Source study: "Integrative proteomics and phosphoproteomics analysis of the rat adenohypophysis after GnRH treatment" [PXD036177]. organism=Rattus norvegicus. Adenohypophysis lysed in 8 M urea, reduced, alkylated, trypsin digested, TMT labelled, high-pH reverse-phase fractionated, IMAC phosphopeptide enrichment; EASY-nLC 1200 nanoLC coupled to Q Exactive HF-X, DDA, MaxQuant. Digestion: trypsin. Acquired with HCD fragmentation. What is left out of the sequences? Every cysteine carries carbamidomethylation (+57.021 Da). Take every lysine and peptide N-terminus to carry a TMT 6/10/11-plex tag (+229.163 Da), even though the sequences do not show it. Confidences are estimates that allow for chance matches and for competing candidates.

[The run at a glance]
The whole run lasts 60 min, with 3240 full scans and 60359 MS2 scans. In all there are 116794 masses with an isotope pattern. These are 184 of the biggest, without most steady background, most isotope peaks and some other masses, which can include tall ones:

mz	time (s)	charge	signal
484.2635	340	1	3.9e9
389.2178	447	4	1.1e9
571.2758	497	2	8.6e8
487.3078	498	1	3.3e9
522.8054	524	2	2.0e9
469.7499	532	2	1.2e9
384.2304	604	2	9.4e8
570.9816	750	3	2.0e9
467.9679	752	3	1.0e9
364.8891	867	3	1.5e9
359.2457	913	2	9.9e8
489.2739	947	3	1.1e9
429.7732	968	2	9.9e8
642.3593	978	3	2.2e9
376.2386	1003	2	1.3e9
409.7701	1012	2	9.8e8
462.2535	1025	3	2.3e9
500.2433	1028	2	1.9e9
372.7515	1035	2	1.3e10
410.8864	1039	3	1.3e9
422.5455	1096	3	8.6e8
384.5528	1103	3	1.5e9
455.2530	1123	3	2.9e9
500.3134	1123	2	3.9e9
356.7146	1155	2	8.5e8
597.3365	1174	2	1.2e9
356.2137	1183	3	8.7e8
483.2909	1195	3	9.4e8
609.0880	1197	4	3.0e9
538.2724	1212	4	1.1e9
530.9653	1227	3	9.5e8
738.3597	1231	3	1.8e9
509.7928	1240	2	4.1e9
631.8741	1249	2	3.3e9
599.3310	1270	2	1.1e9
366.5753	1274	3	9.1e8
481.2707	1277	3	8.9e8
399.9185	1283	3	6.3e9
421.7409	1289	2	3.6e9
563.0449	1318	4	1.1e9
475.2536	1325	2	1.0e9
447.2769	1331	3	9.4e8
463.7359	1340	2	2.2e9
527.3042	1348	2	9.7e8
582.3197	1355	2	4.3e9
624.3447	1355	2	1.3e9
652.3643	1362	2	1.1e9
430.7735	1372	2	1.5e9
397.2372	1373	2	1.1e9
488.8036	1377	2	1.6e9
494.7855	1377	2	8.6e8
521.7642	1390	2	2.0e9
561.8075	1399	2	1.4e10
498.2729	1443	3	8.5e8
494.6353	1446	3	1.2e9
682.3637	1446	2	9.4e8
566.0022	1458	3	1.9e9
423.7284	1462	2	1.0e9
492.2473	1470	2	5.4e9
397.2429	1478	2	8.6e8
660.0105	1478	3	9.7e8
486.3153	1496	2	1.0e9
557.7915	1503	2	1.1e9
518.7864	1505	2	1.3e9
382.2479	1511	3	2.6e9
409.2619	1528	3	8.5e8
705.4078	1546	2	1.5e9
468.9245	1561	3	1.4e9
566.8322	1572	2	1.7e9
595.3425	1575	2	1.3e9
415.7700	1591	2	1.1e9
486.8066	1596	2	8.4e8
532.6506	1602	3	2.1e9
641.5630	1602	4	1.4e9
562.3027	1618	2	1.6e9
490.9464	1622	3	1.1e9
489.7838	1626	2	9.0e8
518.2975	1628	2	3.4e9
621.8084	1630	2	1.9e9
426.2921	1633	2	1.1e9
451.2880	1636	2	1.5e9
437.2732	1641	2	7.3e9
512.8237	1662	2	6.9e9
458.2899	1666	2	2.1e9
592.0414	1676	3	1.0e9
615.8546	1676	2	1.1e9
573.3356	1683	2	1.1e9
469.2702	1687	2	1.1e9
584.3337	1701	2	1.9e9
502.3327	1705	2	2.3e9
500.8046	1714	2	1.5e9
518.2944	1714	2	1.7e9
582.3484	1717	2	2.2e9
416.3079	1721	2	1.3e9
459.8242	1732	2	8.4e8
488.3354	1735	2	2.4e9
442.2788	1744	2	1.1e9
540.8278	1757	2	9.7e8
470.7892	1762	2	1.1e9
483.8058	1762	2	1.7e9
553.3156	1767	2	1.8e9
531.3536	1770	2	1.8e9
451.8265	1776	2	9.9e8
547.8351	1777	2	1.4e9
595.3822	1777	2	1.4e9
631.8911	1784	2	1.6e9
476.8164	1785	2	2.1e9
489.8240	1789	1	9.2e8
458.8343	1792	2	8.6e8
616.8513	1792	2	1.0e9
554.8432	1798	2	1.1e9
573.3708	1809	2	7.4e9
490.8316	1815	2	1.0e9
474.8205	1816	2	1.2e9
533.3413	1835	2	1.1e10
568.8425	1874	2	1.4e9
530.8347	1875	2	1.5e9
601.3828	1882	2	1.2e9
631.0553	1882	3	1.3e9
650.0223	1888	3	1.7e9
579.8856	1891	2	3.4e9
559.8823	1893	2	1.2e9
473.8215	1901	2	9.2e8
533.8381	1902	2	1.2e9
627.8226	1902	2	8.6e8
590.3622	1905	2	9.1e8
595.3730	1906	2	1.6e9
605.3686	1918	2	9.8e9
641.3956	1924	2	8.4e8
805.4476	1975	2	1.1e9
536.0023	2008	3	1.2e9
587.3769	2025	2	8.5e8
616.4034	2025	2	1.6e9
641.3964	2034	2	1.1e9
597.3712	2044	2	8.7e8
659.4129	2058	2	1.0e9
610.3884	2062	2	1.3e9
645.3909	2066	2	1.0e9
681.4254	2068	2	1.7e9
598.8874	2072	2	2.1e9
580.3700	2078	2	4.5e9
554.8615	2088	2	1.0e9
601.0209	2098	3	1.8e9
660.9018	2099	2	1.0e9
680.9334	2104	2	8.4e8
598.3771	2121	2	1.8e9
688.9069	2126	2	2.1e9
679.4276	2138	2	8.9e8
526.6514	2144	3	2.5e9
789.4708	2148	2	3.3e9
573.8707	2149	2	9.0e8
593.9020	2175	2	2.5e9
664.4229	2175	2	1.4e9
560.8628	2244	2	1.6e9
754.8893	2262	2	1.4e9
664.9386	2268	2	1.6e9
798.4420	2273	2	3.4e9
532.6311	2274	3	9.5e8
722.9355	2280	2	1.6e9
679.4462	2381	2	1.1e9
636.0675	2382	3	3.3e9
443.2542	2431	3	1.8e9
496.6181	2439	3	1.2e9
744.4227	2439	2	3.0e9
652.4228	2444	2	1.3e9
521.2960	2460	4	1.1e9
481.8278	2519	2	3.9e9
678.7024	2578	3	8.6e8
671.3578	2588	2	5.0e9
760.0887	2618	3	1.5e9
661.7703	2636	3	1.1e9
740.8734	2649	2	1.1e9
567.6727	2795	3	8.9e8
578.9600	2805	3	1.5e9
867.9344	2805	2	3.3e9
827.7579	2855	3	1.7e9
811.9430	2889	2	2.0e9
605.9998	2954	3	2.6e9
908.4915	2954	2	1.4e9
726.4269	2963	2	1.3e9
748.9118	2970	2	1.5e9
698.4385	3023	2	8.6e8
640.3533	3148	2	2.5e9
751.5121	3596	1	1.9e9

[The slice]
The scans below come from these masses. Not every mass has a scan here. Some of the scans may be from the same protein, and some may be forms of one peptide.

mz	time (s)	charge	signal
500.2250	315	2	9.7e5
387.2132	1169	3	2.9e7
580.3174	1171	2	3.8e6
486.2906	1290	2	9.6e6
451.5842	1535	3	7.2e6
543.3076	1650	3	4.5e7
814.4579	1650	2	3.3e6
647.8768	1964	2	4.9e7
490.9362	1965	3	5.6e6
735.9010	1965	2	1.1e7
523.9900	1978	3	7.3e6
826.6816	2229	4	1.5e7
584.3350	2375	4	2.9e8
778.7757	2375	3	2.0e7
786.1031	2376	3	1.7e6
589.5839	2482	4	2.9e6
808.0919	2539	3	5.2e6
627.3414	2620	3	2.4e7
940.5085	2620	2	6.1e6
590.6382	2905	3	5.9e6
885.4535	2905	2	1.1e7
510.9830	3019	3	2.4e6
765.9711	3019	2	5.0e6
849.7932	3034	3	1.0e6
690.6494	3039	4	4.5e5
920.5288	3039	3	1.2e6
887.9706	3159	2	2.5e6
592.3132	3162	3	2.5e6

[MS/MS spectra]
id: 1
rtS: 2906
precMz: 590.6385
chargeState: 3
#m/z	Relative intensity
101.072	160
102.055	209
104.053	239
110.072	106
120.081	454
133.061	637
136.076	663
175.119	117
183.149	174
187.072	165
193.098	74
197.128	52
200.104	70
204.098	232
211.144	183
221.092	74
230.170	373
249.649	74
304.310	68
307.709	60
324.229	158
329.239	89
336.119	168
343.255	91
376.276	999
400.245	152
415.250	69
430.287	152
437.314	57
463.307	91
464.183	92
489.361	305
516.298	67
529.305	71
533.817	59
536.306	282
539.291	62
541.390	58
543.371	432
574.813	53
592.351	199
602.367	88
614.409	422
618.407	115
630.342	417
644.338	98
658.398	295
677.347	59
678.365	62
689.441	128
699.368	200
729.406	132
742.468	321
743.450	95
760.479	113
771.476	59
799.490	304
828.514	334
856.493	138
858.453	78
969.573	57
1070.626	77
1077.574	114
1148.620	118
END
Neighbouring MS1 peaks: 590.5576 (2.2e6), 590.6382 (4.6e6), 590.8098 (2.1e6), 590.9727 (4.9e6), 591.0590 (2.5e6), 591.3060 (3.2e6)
Peak identities: 133.06 [y1] | 204.10 [y2] | 329.24 [b1] | 430.29 [b2] | 543.37 [b3] | 614.41 [b4] | 742.47 [b5] | 799.49 [b6] | 1077.57 [b8] | 1148.62 [b9] | 187.07 [y2-NH3] | 336.12 [internal GYD] | 101.07 [immonium Q] | 104.05 [immonium M] | 136.08 [immonium Y] | 230.17 [whole tag]
Likeliest peptide: VTIAQGYDALSSMAN 0.99

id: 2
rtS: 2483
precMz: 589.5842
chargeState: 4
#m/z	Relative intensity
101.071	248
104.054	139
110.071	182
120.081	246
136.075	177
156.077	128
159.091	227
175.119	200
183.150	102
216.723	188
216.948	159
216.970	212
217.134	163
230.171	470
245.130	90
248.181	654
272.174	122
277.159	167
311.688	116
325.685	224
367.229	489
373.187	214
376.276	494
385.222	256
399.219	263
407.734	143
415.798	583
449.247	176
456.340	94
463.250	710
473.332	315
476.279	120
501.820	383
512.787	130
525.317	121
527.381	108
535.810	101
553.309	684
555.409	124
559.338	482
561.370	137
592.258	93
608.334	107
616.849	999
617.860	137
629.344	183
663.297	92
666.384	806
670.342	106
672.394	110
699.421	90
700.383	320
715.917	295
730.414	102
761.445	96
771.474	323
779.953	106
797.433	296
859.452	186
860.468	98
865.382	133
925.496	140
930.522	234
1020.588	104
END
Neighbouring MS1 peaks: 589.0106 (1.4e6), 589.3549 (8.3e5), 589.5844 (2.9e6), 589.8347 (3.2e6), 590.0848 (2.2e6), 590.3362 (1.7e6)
Peak identities: 376.28 [y1] | 473.33 [y2] | 415.80 [y3++] | 501.82 [y5++] | 559.34 [y6++] | 616.85 [y7++] | 666.38 [y8++] | 715.92 [y9++] | 779.95 [y10++] | 367.23 [b1] | 553.31 [b2] | 277.16 [b2++] | 325.69 [b3++] | 797.43 [b4] | 399.22 [b4++] | 925.50 [b5] | 463.25 [b5++] | 512.79 [b6++] | 608.33 [y7-NH3++] | 525.32 [a2] | 217.13 [internal PF-CO] | 245.13 [internal PF] | 373.19 [internal PFQ] | 101.07 [immonium Q] | 110.07 [immonium H] | 120.08 [immonium F] | 159.09 [immonium W] | 230.17 [whole tag]
Likeliest peptide: HWPFQVVN(deam)DGDKPK 0.99

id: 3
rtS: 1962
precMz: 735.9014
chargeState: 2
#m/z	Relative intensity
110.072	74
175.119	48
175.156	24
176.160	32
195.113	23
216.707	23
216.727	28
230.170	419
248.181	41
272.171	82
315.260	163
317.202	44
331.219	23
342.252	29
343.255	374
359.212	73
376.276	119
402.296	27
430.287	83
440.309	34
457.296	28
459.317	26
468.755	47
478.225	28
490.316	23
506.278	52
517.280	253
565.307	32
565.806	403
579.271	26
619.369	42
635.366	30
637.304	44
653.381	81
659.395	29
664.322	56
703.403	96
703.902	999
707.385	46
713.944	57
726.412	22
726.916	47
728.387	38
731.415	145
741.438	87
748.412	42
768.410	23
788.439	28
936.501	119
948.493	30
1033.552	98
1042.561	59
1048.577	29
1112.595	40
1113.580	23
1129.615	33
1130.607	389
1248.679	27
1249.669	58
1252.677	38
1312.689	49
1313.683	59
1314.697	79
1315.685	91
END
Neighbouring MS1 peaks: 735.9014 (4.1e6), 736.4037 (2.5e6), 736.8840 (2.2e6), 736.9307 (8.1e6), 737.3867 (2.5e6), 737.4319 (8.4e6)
Peak identities: 376.28 [y1] | 1112.60 [y7] | 359.21 [b1] | 506.28 [b2] | 619.37 [b3] | 748.41 [b4] | 948.49 [b6] | 459.32 [y2-CH4SO] | 659.40 [y4-CH4SO] | 788.44 [y5-CH4SO] | 331.22 [a1] | 703.90 [precursor-CH4SO++] | 230.17 [whole tag]
Likeliest peptide: EFIEAEM(ox)K 0.90

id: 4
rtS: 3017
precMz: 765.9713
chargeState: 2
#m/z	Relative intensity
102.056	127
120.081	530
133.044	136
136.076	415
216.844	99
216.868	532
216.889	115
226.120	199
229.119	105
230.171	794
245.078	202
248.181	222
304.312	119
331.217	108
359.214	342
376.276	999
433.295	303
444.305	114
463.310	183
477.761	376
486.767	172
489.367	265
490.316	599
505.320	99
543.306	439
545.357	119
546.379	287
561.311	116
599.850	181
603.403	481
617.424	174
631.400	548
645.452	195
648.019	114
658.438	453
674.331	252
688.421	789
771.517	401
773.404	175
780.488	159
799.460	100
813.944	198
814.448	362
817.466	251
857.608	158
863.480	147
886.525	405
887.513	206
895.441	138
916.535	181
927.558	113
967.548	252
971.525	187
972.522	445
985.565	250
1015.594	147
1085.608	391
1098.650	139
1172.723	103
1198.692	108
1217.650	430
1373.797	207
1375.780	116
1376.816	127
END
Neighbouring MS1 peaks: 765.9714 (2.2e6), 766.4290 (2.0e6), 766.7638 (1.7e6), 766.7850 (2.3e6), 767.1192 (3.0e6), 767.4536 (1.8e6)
Peak identities: 376.28 [y1] | 433.30 [y2] | 546.38 [y3] | 645.45 [y4] | 857.61 [y6] | 1172.72 [y8] | 359.21 [b1] | 674.33 [b3] | 773.40 [b4] | 985.57 [b6] | 1098.65 [b7] | 967.55 [b6-H2O] | 331.22 [a1] | 102.06 [immonium E] | 230.17 [whole tag]
Likeliest peptide: EWEVLVLGK 0.99
Likely interfering peptide: TITLLDESDISNYLNK [z=3] - 444.31 [b2] | 490.32 [y2] | 603.40 [y3] | 658.44 [b4] | 771.52 [b5] | 1015.59 [b7] | 1217.65 [b9]

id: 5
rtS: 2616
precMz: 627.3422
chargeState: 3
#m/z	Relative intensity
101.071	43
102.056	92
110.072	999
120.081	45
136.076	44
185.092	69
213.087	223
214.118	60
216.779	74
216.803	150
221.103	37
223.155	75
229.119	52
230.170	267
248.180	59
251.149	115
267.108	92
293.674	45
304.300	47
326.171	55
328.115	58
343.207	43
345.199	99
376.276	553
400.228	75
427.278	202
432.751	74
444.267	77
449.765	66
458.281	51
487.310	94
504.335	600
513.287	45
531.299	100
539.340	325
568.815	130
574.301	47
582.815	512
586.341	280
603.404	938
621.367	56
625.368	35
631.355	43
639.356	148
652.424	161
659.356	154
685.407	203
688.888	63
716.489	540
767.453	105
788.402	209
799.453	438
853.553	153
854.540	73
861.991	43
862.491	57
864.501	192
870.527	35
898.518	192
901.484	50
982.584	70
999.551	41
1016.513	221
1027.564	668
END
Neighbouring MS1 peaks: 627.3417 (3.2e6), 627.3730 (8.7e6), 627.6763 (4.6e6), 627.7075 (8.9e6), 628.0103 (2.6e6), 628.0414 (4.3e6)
Peak identities: 376.28 [y1] | 539.34 [y2] | 652.42 [y3] | 767.45 [y4] | 864.50 [y5] | 432.75 [y5++] | 345.20 [b1] | 444.27 [b2] | 531.30 [b3] | 659.36 [b4] | 788.40 [b5] | 901.48 [b6] | 1016.51 [b7] | 513.29 [b3-H2O] | 326.17 [internal LDP] | 328.12 [internal DPD] | 101.07 [immonium Q] | 102.06 [immonium E] | 136.08 [immonium Y] | 230.17 [whole tag]
Likeliest peptide: DVSQELDPDLYK 0.99
Likely interfering peptide: DLQVNVEHLVQK [z=3] - 458.28 [b2] | 504.34 [y2] | 586.34 [b3] | 603.40 [y3] | 685.41 [b4] | 716.49 [y4] | 799.45 [b5] | 853.55 [y5] | 898.52 [b6] | 982.58 [y6] | 1027.56 [b7]

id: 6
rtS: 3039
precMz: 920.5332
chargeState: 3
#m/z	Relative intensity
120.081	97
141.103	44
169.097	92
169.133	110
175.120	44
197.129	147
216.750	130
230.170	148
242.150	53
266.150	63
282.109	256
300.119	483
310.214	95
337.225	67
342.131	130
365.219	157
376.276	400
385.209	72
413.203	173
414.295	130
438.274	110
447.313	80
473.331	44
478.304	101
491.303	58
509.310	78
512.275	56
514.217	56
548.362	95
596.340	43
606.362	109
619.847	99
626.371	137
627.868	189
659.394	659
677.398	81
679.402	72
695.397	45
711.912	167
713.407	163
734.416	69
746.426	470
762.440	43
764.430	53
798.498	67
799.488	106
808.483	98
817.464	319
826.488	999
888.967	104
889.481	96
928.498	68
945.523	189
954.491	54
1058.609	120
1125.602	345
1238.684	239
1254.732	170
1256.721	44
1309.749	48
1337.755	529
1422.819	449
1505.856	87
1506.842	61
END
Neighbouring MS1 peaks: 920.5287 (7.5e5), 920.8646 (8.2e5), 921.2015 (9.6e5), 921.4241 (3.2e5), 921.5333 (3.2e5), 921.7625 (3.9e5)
Peak identities: 376.28 [y1] | 491.30 [y2] | 659.39 [y4] | 746.43 [y5] | 817.46 [y6] | 945.52 [y7] | 1058.61 [y8] | 1254.73 [y10] | 627.87 [y10++] | 1422.82 [y12] | 711.91 [y12++] | 414.30 [b2] | 626.37 [b4] | 713.41 [b5] | 826.49 [b6] | 1125.60 [b9] | 1238.68 [b10] | 1337.76 [b11] | 1505.86 [b13] | 928.50 [y7-NH3] | 695.40 [b5-H2O] | 808.48 [b6-H2O] | 798.50 [a6] | 141.10 [internal AP-CO] | 169.10 [internal AP] | 169.13 [internal VP-CO] | 197.13 [internal VP] | 242.15 [internal LQ] | 266.15 [internal PAP] | 282.11 [internal PDS-H2O] | 300.12 [internal PDS] | 310.21 [internal LVP] | 365.22 [internal VPAP] | 385.21 [internal SLPS] | 413.20 [internal PDSL] | 438.27 [internal PVLQ] | 478.30 [internal PAPVL] | 509.31 [internal PVLQA] | 512.28 [internal PSDLV] | 596.34 [internal PVLQAS] | 606.36 [internal PAPVLQ] | 230.17 [whole tag]
Likeliest peptide: LAPDSLPSDLVPAPVLQASPADK 0.90

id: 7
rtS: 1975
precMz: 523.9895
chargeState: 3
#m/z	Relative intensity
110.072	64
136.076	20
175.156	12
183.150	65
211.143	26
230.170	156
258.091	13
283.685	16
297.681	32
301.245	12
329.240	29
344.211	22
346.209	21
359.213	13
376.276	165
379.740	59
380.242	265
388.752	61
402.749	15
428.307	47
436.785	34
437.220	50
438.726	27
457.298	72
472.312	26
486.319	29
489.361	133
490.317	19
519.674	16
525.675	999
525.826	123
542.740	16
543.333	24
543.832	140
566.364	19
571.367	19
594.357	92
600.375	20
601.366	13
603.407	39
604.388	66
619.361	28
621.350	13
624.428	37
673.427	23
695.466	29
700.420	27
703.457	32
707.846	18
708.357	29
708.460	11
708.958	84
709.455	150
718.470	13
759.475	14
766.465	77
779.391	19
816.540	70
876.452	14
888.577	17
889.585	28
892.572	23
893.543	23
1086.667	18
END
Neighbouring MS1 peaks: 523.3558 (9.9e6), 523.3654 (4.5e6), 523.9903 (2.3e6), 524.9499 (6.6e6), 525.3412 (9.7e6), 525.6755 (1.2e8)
Peak identities: 376.28 [y1] | 489.36 [y2] | 603.41 [y3] | 766.47 [y4] | 344.21 [b1] | 457.30 [b2] | 594.36 [b3] | 297.68 [b3++] | 346.21 [b4++] | 402.75 [b5++] | 566.36 [a3] | 110.07 [immonium H] | 136.08 [immonium Y] | 230.17 [whole tag]
Likeliest peptide: NIHPIYNIK 0.99

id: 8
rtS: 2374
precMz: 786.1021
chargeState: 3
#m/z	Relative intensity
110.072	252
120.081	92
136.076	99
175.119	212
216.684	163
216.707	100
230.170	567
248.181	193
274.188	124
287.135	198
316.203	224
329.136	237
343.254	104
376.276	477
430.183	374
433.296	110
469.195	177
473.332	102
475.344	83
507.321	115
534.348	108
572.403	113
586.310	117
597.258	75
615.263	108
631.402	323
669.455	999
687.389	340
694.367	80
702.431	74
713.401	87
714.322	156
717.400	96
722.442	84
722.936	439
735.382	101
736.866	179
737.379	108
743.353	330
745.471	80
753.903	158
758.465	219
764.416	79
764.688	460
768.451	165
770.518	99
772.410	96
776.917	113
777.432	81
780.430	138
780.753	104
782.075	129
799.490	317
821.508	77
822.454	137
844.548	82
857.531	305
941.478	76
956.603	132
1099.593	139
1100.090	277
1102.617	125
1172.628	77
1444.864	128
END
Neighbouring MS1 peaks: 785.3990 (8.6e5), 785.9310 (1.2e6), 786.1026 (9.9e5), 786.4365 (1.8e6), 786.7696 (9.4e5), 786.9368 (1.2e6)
Peak identities: -
Likeliest peptide: unknown

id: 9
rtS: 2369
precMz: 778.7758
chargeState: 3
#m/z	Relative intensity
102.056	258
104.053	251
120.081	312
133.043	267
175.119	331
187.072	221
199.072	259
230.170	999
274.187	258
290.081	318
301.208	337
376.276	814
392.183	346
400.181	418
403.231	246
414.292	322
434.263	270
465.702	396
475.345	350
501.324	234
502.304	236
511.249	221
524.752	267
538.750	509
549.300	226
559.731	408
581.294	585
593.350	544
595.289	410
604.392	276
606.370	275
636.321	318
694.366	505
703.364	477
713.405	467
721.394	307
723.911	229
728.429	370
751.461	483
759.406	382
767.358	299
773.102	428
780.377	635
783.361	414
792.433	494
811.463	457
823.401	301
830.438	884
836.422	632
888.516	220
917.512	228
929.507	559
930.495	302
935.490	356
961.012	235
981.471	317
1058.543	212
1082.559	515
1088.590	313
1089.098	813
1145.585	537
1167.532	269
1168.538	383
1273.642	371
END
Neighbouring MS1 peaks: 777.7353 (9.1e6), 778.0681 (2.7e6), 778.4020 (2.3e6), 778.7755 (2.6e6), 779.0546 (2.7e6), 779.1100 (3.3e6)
Peak identities: 376.28 [y1] | 475.35 [y2] | 604.39 [y3] | 751.46 [y4] | 888.52 [y5] | 811.46 [y9++] | 917.51 [y11++] | 961.01 [y12++] | 301.21 [b1] | 414.29 [b2] | 501.32 [b3] | 713.41 [b5] | 593.35 [b7++] | 723.91 [b9++] | 792.43 [b10++] | 930.50 [b12++] | 773.10 [precursor-NH3+++] | 102.06 [immonium E] | 120.08 [immonium F] | 230.17 [whole tag]
Likeliest peptide: AISPDKDNFHFEVK 0.99

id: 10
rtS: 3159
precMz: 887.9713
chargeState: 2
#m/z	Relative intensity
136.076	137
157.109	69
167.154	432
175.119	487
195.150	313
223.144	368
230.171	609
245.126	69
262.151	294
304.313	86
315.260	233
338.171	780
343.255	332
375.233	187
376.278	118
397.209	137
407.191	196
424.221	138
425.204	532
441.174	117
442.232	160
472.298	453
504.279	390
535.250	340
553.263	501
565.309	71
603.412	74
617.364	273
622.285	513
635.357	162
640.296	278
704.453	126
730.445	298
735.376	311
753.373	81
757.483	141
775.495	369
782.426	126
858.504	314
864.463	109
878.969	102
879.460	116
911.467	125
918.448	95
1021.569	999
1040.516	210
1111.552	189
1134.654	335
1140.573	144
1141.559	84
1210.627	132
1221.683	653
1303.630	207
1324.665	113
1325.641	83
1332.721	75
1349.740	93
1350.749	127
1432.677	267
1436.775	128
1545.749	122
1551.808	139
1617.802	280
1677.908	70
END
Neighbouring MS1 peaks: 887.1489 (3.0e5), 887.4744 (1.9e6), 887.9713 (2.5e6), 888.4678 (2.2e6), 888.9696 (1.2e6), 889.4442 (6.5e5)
Peak identities: 175.12 [y1] | 565.31 [y4] | 864.46 [y7] | 1140.57 [y9] | 1303.63 [y10] | 1432.68 [y11] | 343.26 [b1] | 472.30 [b2] | 635.36 [b3] | 782.43 [b4] | 911.47 [b5] | 1040.52 [b6] | 1111.55 [b7] | 1210.63 [b8] | 1324.67 [b9] | 157.11 [y1-H2O] | 424.22 [y7-NH3++] | 315.26 [a1] | 878.97 [precursor-H2O++] | 879.46 [precursor-NH3++] | 136.08 [immonium Y] | 230.17 [whole tag]
Likeliest peptide: IEYFEEAVNYLR 0.90

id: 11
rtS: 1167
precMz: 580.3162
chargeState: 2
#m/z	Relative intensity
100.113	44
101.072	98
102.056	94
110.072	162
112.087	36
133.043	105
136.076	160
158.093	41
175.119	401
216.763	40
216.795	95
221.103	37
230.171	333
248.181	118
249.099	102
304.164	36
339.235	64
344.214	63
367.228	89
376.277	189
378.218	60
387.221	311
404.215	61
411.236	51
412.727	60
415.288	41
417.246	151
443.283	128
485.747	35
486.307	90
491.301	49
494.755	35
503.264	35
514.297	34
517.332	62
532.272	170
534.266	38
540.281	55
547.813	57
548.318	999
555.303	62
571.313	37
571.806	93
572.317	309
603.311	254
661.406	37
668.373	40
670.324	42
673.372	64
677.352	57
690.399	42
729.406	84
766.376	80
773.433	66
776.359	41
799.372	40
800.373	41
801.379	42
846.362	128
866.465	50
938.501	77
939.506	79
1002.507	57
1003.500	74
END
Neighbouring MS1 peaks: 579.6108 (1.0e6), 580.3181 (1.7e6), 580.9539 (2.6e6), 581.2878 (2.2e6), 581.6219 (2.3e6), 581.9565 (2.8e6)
Peak identities: 175.12 [y1] | 367.23 [b1] | 514.30 [b2] | 158.09 [y1-NH3] | 411.24 [y4-NH3] | 729.41 [y7-CH4SO] | 668.37 [b4-CH4SO] | 339.24 [a1] | 486.31 [a2] | 548.32 [precursor-CH4SO++] | 571.31 [precursor-H2O++] | 571.81 [precursor-NH3++] | 110.07 [immonium H] | 112.09 [immonium R-NH3] | 230.17 [whole tag]
Likeliest peptide: HFM(ox)APGVR 0.90
Likely interfering peptide: TSVCCVEDGVSHR [z=3] - 555.30 [y5] | 670.32 [y6] | 677.35 [b4] | 799.37 [y7]

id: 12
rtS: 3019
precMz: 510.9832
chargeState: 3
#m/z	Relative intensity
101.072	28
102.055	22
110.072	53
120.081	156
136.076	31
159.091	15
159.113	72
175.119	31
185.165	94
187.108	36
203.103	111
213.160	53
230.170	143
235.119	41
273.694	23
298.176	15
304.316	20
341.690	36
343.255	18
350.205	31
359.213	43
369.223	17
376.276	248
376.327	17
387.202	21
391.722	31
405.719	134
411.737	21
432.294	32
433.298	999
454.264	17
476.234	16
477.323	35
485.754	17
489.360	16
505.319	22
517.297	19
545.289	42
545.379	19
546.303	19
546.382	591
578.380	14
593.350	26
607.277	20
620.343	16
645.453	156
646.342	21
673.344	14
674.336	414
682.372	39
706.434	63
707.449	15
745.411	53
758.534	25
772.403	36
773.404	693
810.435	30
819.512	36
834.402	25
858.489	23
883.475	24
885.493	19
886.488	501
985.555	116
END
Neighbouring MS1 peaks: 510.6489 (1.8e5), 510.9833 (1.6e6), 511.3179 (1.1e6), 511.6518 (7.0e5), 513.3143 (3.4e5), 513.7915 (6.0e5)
Same neutral mass as scan 4, at another charge and at about the same time. Recurring here: scan 4's b1, b3, b4, b6, y1, y2, y3 and y4.
Peak identities: 376.28 [y1] | 433.30 [y2] | 546.38 [y3] | 273.69 [y3++] | 645.45 [y4] | 758.53 [y5] | 359.21 [b1] | 545.29 [b2] | 674.34 [b3] | 773.40 [b4] | 886.49 [b5] | 985.56 [b6] | 517.30 [a2] | 646.34 [a3] | 745.41 [a4] | 858.49 [a5] | 185.17 [internal VL-CO] | 213.16 [internal VL] | 102.06 [immonium E] | 159.09 [immonium W] | 230.17 [whole tag]
Likeliest peptide: EWEVLVLGK 0.99

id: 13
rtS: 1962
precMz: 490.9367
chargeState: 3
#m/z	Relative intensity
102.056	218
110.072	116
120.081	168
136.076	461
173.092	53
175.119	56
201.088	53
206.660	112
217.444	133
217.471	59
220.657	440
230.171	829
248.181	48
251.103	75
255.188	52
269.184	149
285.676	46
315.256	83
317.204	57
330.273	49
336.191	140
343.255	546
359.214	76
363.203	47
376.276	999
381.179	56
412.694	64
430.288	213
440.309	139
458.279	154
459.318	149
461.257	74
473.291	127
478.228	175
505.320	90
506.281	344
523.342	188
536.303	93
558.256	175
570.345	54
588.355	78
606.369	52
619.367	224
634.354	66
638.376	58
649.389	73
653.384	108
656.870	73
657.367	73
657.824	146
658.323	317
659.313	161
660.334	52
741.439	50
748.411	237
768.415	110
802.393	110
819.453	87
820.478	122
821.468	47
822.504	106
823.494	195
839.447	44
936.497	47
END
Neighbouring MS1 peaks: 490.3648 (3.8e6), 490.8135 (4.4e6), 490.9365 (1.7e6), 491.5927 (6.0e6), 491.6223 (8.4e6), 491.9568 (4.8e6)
The same neutral mass as scan 3, in a different charge state and at about the same time. The peaks in common include that scan's b1, b2, b3, b4 and y1.
Peak identities: 376.28 [y1] | 359.21 [b1] | 506.28 [b2] | 619.37 [b3] | 748.41 [b4] | 819.45 [b5] | 459.32 [y2-CH4SO] | 588.36 [y3-CH4SO] | 102.06 [immonium E] | 120.08 [immonium F] | 230.17 [whole tag]
Likeliest peptide: EFIEAEM(ox)K 0.99
Likely interfering peptide: LPPPADYNK [z=3] - 440.31 [b2] | 653.38 [y3] | 768.42 [y4] | 820.48 [b6] | 839.45 [y5] | 936.50 [y6]

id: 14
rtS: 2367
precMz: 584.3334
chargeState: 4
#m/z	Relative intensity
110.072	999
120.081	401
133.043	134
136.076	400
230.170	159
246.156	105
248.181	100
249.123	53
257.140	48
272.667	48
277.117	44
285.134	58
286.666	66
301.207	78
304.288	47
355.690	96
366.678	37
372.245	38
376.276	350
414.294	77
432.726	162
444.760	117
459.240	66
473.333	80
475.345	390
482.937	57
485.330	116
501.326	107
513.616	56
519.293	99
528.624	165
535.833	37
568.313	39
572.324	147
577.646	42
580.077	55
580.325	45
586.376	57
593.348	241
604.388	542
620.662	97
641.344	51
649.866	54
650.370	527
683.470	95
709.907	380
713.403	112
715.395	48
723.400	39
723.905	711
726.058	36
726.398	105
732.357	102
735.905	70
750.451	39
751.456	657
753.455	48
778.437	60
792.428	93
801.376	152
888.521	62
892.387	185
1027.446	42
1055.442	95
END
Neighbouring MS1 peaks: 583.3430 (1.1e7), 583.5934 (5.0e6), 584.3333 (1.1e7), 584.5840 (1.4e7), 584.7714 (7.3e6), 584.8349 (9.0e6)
The same neutral mass as scan 9, in a different charge state and at about the same time. Shared peaks include that scan's b7++, b9++, b10++, y1, y2, y3, y4 and y5.
Peak identities: 376.28 [y1] | 475.35 [y2] | 604.39 [y3] | 751.46 [y4] | 888.52 [y5] | 444.76 [y5++] | 301.21 [b1] | 414.29 [b2] | 501.33 [b3] | 713.40 [b5] | 535.83 [b6++] | 593.35 [b7++] | 650.37 [b8++] | 723.91 [b9++] | 792.43 [b10++] | 528.62 [b10+++] | 577.65 [b11+++] | 620.66 [b12+++] | 586.38 [y3-H2O] | 715.40 [b9-NH3++] | 473.33 [a3] | 580.08 [precursor-NH3++++] | 249.12 [internal FE-CO] | 257.14 [internal FH-CO] | 277.12 [internal FE] | 285.13 [internal FH] | 110.07 [immonium H] | 120.08 [immonium F] | 230.17 [whole tag] | 580.33 [precursor-NH3++++ isotope]
Likeliest peptide: AISPDKDNFHFEVK 0.99

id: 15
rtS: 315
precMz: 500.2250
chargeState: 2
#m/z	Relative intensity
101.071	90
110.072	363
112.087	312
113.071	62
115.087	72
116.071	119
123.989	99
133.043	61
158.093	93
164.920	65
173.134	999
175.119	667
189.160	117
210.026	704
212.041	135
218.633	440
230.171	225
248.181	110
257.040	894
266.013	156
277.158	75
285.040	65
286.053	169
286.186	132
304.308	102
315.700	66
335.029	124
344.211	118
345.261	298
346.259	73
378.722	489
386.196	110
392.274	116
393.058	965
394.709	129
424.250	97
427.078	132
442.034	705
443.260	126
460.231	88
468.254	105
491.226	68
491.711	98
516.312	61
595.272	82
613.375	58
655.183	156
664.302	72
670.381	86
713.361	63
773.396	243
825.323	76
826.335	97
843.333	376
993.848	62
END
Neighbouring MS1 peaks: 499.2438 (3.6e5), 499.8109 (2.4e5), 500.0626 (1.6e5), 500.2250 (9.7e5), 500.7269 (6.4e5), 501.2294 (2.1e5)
Peak identities: -
Likeliest peptide: no peptide assigned

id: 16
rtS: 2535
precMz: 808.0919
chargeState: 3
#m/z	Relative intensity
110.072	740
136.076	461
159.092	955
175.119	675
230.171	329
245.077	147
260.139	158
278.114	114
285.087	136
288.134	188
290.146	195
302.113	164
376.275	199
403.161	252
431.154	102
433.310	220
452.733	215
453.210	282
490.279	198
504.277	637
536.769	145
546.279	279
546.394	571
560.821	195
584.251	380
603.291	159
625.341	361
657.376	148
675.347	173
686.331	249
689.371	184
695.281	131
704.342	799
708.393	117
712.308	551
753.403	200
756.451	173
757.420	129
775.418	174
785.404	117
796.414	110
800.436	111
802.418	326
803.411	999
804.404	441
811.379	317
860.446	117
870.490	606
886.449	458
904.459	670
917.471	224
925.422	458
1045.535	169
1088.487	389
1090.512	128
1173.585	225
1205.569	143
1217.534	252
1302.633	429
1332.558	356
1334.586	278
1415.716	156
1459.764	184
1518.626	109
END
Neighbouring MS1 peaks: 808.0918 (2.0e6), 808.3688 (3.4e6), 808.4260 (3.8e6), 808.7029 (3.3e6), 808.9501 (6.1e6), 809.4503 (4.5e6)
Peak identities: 175.12 [y1] | 675.35 [y6] | 917.47 [y8] | 1045.54 [y9] | 1173.59 [y10] | 1302.63 [y11] | 1415.72 [y12] | 657.38 [b4] | 756.45 [b5] | 870.49 [b6] | 504.28 [b7++] | 560.82 [b8++] | 625.34 [b9++] | 689.37 [b10++] | 753.40 [b11++] | 802.42 [precursor-NH3+++] | 110.07 [immonium H] | 230.17 [whole tag]
Likeliest peptide: QVAEVNHLEQQLEEANSVR 0.99
Likely interfering peptide: NSDGTVTWDEYNVQMYDR [z=3] - 290.15 [y2] | 453.21 [y3] | 584.25 [y4] | 603.29 [b4] | 704.34 [b5] | 712.31 [y5] | 803.41 [b6] | 811.38 [y6] | 904.46 [b7] | 925.42 [y7] | 1088.49 [y8] | 1205.57 [b9] | 1217.53 [y9] | 1332.56 [y10] | 1518.63 [y11]

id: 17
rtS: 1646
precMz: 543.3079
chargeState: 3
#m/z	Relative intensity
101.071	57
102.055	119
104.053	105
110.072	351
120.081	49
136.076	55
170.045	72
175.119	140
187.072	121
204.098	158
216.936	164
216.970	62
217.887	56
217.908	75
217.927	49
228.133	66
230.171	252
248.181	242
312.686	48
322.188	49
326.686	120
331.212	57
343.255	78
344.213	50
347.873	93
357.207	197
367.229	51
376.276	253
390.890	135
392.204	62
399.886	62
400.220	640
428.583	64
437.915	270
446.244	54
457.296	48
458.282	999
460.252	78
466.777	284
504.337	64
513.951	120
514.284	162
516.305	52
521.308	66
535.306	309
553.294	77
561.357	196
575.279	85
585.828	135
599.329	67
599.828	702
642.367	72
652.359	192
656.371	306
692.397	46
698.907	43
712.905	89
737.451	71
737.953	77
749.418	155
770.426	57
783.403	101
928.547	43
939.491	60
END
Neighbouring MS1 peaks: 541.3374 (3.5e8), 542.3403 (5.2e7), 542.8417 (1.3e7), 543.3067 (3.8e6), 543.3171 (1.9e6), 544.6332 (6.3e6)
Peak identities: 204.10 [y2] | 446.24 [b2] | 466.78 [b4++] | 535.31 [b5++] | 599.83 [b6++] | 656.37 [b7++] | 712.91 [b8++] | 187.07 [y2-NH3] | 102.06 [immonium E] | 110.07 [immonium H] | 230.17 [whole tag]
Likeliest peptide: TDKEHELLNA 0.99

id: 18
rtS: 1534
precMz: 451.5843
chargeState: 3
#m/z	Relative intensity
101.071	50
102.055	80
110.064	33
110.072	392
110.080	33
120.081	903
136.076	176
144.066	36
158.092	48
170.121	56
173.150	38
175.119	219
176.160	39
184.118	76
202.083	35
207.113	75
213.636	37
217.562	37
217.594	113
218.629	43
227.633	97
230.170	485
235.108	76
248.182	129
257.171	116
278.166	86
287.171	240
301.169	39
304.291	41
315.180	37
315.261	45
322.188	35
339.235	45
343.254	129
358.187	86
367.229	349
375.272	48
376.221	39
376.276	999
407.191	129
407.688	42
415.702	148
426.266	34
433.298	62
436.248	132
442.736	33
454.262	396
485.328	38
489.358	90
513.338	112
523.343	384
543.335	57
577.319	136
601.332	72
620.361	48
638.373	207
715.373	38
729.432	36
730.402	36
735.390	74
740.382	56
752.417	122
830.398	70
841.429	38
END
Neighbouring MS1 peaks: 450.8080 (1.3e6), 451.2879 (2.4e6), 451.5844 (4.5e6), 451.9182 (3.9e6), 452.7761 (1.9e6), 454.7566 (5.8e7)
Peak identities: 376.28 [y1] | 523.34 [y2] | 638.37 [y3] | 752.42 [y4] | 367.23 [b1] | 184.12 [b1++] | 454.26 [b2] | 227.63 [b2++] | 601.33 [b3] | 301.17 [b3++] | 715.37 [b4] | 358.19 [b4++] | 830.40 [b5] | 415.70 [b5++] | 620.36 [y3-H2O] | 735.39 [y4-NH3] | 436.25 [b2-H2O] | 218.63 [b2-H2O++] | 407.19 [b5-NH3++] | 339.24 [a1] | 426.27 [a2] | 207.11 [internal SF-CO] | 235.11 [internal SF] | 110.07 [immonium H] | 120.08 [immonium F] | 230.17 [whole tag]
Likeliest peptide: HSFNDFK 0.99

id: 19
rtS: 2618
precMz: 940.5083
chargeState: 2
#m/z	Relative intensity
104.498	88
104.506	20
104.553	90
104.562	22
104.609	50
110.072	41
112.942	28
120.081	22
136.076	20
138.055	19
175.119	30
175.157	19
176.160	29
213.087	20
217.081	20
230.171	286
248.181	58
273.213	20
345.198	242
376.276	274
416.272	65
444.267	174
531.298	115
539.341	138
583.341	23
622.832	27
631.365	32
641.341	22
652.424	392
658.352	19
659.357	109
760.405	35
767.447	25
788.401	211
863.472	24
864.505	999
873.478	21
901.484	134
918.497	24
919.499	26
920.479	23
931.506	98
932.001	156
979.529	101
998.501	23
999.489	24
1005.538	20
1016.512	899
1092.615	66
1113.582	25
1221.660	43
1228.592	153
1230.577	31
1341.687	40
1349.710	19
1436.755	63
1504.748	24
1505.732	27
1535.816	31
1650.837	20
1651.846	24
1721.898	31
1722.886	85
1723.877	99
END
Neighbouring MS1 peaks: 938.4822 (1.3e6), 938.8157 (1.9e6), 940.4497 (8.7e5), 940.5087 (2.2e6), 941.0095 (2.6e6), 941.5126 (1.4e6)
Same neutral mass as scan 5, at another charge and at about the same time. Shared peaks include scan 5's b5, b6, b7, y1, y2, y3, y4 and y5.
Peak identities: 376.28 [y1] | 539.34 [y2] | 652.42 [y3] | 767.45 [y4] | 864.51 [y5] | 979.53 [y6] | 1092.62 [y7] | 1221.66 [y8] | 1349.71 [y9] | 1436.76 [y10] | 1535.82 [y11] | 345.20 [b1] | 444.27 [b2] | 531.30 [b3] | 659.36 [b4] | 788.40 [b5] | 901.48 [b6] | 1016.51 [b7] | 1228.59 [b9] | 1341.69 [b10] | 1504.75 [b11] | 641.34 [b4-H2O] | 998.50 [b7-H2O] | 999.49 [b7-NH3] | 416.27 [a2] | 631.37 [a4] | 760.41 [a5] | 931.51 [precursor-H2O++] | 932.00 [precursor-NH3++] | 213.09 [internal DP] | 136.08 [immonium Y] | 230.17 [whole tag]
Likeliest peptide: DVSQELDPDLYK 0.99

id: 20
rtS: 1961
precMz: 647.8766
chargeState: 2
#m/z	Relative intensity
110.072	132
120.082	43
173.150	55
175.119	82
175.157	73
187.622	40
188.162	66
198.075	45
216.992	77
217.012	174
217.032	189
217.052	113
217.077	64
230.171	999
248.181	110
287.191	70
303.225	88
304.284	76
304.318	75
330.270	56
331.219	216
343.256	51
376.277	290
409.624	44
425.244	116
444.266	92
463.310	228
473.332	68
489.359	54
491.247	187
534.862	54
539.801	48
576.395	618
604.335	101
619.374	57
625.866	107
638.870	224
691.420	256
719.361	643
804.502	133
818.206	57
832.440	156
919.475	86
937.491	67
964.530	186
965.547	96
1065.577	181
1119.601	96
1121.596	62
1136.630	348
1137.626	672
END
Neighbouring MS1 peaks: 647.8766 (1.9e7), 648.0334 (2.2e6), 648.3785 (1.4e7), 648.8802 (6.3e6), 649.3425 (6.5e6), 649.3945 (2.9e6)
Peak identities: 376.28 [y1] | 463.31 [y2] | 576.40 [y3] | 691.42 [y4] | 804.50 [y5] | 964.53 [y6] | 331.22 [b1] | 491.25 [b2] | 604.34 [b3] | 719.36 [b4] | 832.44 [b5] | 919.48 [b6] | 303.23 [a1] | 638.87 [precursor-H2O++] | 230.17 [whole tag]
Likeliest peptide: TCLDLSK 0.99

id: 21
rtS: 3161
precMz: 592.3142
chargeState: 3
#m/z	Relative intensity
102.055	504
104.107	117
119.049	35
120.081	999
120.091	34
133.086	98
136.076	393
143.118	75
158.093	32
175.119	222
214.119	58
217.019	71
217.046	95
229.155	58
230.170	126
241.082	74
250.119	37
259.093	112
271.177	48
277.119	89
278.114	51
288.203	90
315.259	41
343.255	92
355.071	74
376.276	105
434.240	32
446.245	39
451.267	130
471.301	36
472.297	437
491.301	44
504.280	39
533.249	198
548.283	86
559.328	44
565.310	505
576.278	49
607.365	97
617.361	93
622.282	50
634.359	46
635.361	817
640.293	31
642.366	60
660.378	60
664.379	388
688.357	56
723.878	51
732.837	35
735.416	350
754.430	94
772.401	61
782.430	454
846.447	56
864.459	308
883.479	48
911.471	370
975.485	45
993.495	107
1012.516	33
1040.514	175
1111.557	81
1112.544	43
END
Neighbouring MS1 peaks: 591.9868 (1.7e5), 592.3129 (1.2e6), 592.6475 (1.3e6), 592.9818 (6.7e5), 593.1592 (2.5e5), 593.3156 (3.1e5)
The same neutral mass as scan 10, at another charge and at about the same time. Shared peaks include scan 10's b3, b4, b5, b6, b7, y1, y4 and y7.
Peak identities: 175.12 [y1] | 288.20 [y2] | 451.27 [y3] | 565.31 [y4] | 664.38 [y5] | 735.42 [y6] | 864.46 [y7] | 993.50 [y8] | 343.26 [b1] | 472.30 [b2] | 635.36 [b3] | 782.43 [b4] | 911.47 [b5] | 1040.51 [b6] | 1111.56 [b7] | 158.09 [y1-NH3] | 271.18 [y2-NH3] | 434.24 [y3-NH3] | 548.28 [y4-NH3] | 846.45 [y7-H2O] | 975.49 [y8-H2O] | 315.26 [a1] | 607.37 [a3] | 754.43 [a4] | 883.48 [a5] | 1012.52 [a6] | 214.12 [internal VN] | 241.08 [internal EE-H2O] | 250.12 [internal NY-CO] | 259.09 [internal EE] | 277.12 [internal FE] | 278.11 [internal NY] | 102.06 [immonium E] | 120.08 [immonium F] | 136.08 [immonium Y] | 230.17 [whole tag]
Likeliest peptide: IEYFEEAVNYLR 0.99

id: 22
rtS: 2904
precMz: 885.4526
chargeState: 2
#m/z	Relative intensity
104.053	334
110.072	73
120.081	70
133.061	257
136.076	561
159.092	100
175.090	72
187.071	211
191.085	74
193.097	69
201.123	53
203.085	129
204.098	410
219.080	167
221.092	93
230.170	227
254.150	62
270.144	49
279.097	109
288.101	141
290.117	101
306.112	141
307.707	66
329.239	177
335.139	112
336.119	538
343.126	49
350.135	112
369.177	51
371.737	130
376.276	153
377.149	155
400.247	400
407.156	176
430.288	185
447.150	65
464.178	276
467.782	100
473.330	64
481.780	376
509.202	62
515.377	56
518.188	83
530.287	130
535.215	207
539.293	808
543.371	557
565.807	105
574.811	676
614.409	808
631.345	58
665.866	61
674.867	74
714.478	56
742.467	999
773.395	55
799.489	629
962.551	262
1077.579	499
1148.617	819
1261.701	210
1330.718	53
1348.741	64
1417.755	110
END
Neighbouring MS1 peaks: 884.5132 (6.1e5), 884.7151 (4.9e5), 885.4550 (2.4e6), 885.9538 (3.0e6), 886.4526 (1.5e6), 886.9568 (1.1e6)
The same neutral mass as scan 1, in a different charge state and at about the same time. Recurring here: scan 1's b3, b4, b5, b6, b8, b9, y1 and y2.
Peak identities: 133.06 [y1] | 204.10 [y2] | 335.14 [y3] | 509.20 [y5] | 329.24 [b1] | 430.29 [b2] | 543.37 [b3] | 614.41 [b4] | 742.47 [b5] | 799.49 [b6] | 962.55 [b7] | 1077.58 [b8] | 1148.62 [b9] | 1261.70 [b10] | 1348.74 [b11] | 187.07 [y2-NH3] | 1330.72 [b11-H2O] | 1417.76 [b12-H2O] | 515.38 [a3] | 175.09 [internal MA-CO] | 191.09 [internal SM-CO] | 193.10 [internal GY-CO] | 201.12 [internal LS] | 203.09 [internal MA] | 219.08 [internal SM] | 221.09 [internal GY] | 279.10 [internal YD] | 288.10 [internal SSM-H2O] | 290.12 [internal SMA] | 306.11 [internal SSM] | 336.12 [internal GYD] | 350.14 [internal YDA] | 377.15 [internal SSMA] | 407.16 [internal GYDA] | 464.18 [internal QGYD] | 104.05 [immonium M] | 136.08 [immonium Y] | 230.17 [whole tag]
Likeliest peptide: VTIAQGYDALSSMAN 0.99

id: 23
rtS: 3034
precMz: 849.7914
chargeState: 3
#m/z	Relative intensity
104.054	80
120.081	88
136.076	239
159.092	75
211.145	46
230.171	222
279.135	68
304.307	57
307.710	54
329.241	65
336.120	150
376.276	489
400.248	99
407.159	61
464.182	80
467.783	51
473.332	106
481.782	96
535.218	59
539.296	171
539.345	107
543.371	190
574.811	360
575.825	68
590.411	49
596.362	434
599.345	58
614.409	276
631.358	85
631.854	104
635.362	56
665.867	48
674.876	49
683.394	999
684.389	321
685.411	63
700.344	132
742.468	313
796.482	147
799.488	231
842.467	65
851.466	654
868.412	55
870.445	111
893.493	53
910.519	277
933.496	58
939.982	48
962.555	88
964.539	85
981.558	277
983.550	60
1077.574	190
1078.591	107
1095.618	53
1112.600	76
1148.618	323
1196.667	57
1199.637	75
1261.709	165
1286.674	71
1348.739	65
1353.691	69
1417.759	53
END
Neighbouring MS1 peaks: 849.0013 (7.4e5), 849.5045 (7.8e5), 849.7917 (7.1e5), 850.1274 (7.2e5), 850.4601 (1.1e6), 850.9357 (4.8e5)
Relative to scan 1, this peptide measures about 777.46 Da heavier. The peaks in common include that scan's b1, b3, b4, b5, b6, b8 and b9. Moved by the same mass: scan 1's y1 to 910.52 (y6 here), y2 to 981.56 (y7 here).
Peak identities: 376.28 [y1] | 539.35 [y2] | 596.36 [y3] | 683.39 [y4] | 796.48 [y5] | 910.52 [y6] | 981.56 [y7] | 1112.60 [y8] | 1199.64 [y9] | 1286.67 [y10] | 329.24 [b1] | 543.37 [b3] | 614.41 [b4] | 742.47 [b5] | 799.49 [b6] | 962.56 [b7] | 1077.57 [b8] | 1148.62 [b9] | 1261.71 [b10] | 1348.74 [b11] | 893.49 [y6-NH3] | 964.54 [y7-NH3] | 1417.76 [b12-H2O] | 336.12 [internal GYD] | 407.16 [internal GYDA] | 464.18 [internal QGYD] | 104.05 [immonium M] | 136.08 [immonium Y] | 230.17 [whole tag]
Likeliest peptide: VTIAQGYDALSSMANISGYK 0.99

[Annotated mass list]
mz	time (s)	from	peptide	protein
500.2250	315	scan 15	unassigned	-
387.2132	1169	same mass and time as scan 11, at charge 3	HFM(ox)APGVR	Acot2 (or a close relative)
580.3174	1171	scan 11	HFM(ox)APGVR	Acot2 (or a close relative)
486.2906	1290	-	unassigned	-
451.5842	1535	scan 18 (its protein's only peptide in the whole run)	HSFNDFK	Adcy2 (rests on one peptide)
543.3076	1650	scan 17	TDKEHELLNA	Ica1
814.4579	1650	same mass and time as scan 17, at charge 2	TDKEHELLNA	Ica1
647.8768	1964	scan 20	TCLDLSK	Ica1
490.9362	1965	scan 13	EFIEAEM(ox)K	Nnt
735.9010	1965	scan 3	EFIEAEM(ox)K	Nnt
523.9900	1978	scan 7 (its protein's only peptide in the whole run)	NIHPIYNIK	Krr1 (rests on one peptide)
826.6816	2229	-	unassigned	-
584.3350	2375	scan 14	AISPDKDNFHFEVK	Nnt
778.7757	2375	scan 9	AISPDKDNFHFEVK	Nnt
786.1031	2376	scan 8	unassigned	-
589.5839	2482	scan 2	HWPFQVVN(deam)DGDKPK	Hspa1b
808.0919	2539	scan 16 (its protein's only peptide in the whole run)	QVAEVNHLEQQLEEANSVR	Cdc42bpa (rests on one peptide)
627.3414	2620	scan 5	DVSQELDPDLYK	Ica1
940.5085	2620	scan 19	DVSQELDPDLYK	Ica1
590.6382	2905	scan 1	VTIAQGYDALSSMAN	Nnt
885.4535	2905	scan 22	VTIAQGYDALSSMAN	Nnt
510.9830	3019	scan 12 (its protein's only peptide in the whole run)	EWEVLVLGK	Ccnd3 (rests on one peptide)
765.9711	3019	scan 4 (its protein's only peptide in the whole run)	EWEVLVLGK	Ccnd3 (rests on one peptide)
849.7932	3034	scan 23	VTIAQGYDALSSMANISGYK	Nnt
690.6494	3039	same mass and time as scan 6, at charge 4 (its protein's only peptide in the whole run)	LAPDSLPSDLVPAPVLQASPADK	Wrap53 (rests on one peptide)
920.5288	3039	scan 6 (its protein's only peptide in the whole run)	LAPDSLPSDLVPAPVLQASPADK	Wrap53 (rests on one peptide)
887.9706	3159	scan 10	IEYFEEAVNYLR	Acot2 (or a close relative)
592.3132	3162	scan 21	IEYFEEAVNYLR	Acot2 (or a close relative)

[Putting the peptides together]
- Scans 1, 3, 9, 13, 14, 22 and 23: 4 peptides of proton-translocating NAD(P)(+) transhydrogenase (Nnt, A0A8I6A0P0). These scans cover residues 238-257, 350-357 and 453-466 of its 1141 residues.
- Scans 5, 17, 19 and 20: 3 peptides of Islet cell autoantigen 1 (Ica1, Q63054). These scans cover residues 68-74, 174-185 and 471-480 of its 480 residues.
- Scans 10, 11 and 21: 2 peptides of Acyl-coenzyme A thioesterase 2, mitochondrial (Acot2, O55171). These scans cover residues 169-176 and 246-257 of its 453 residues. Each could also come from a close relative.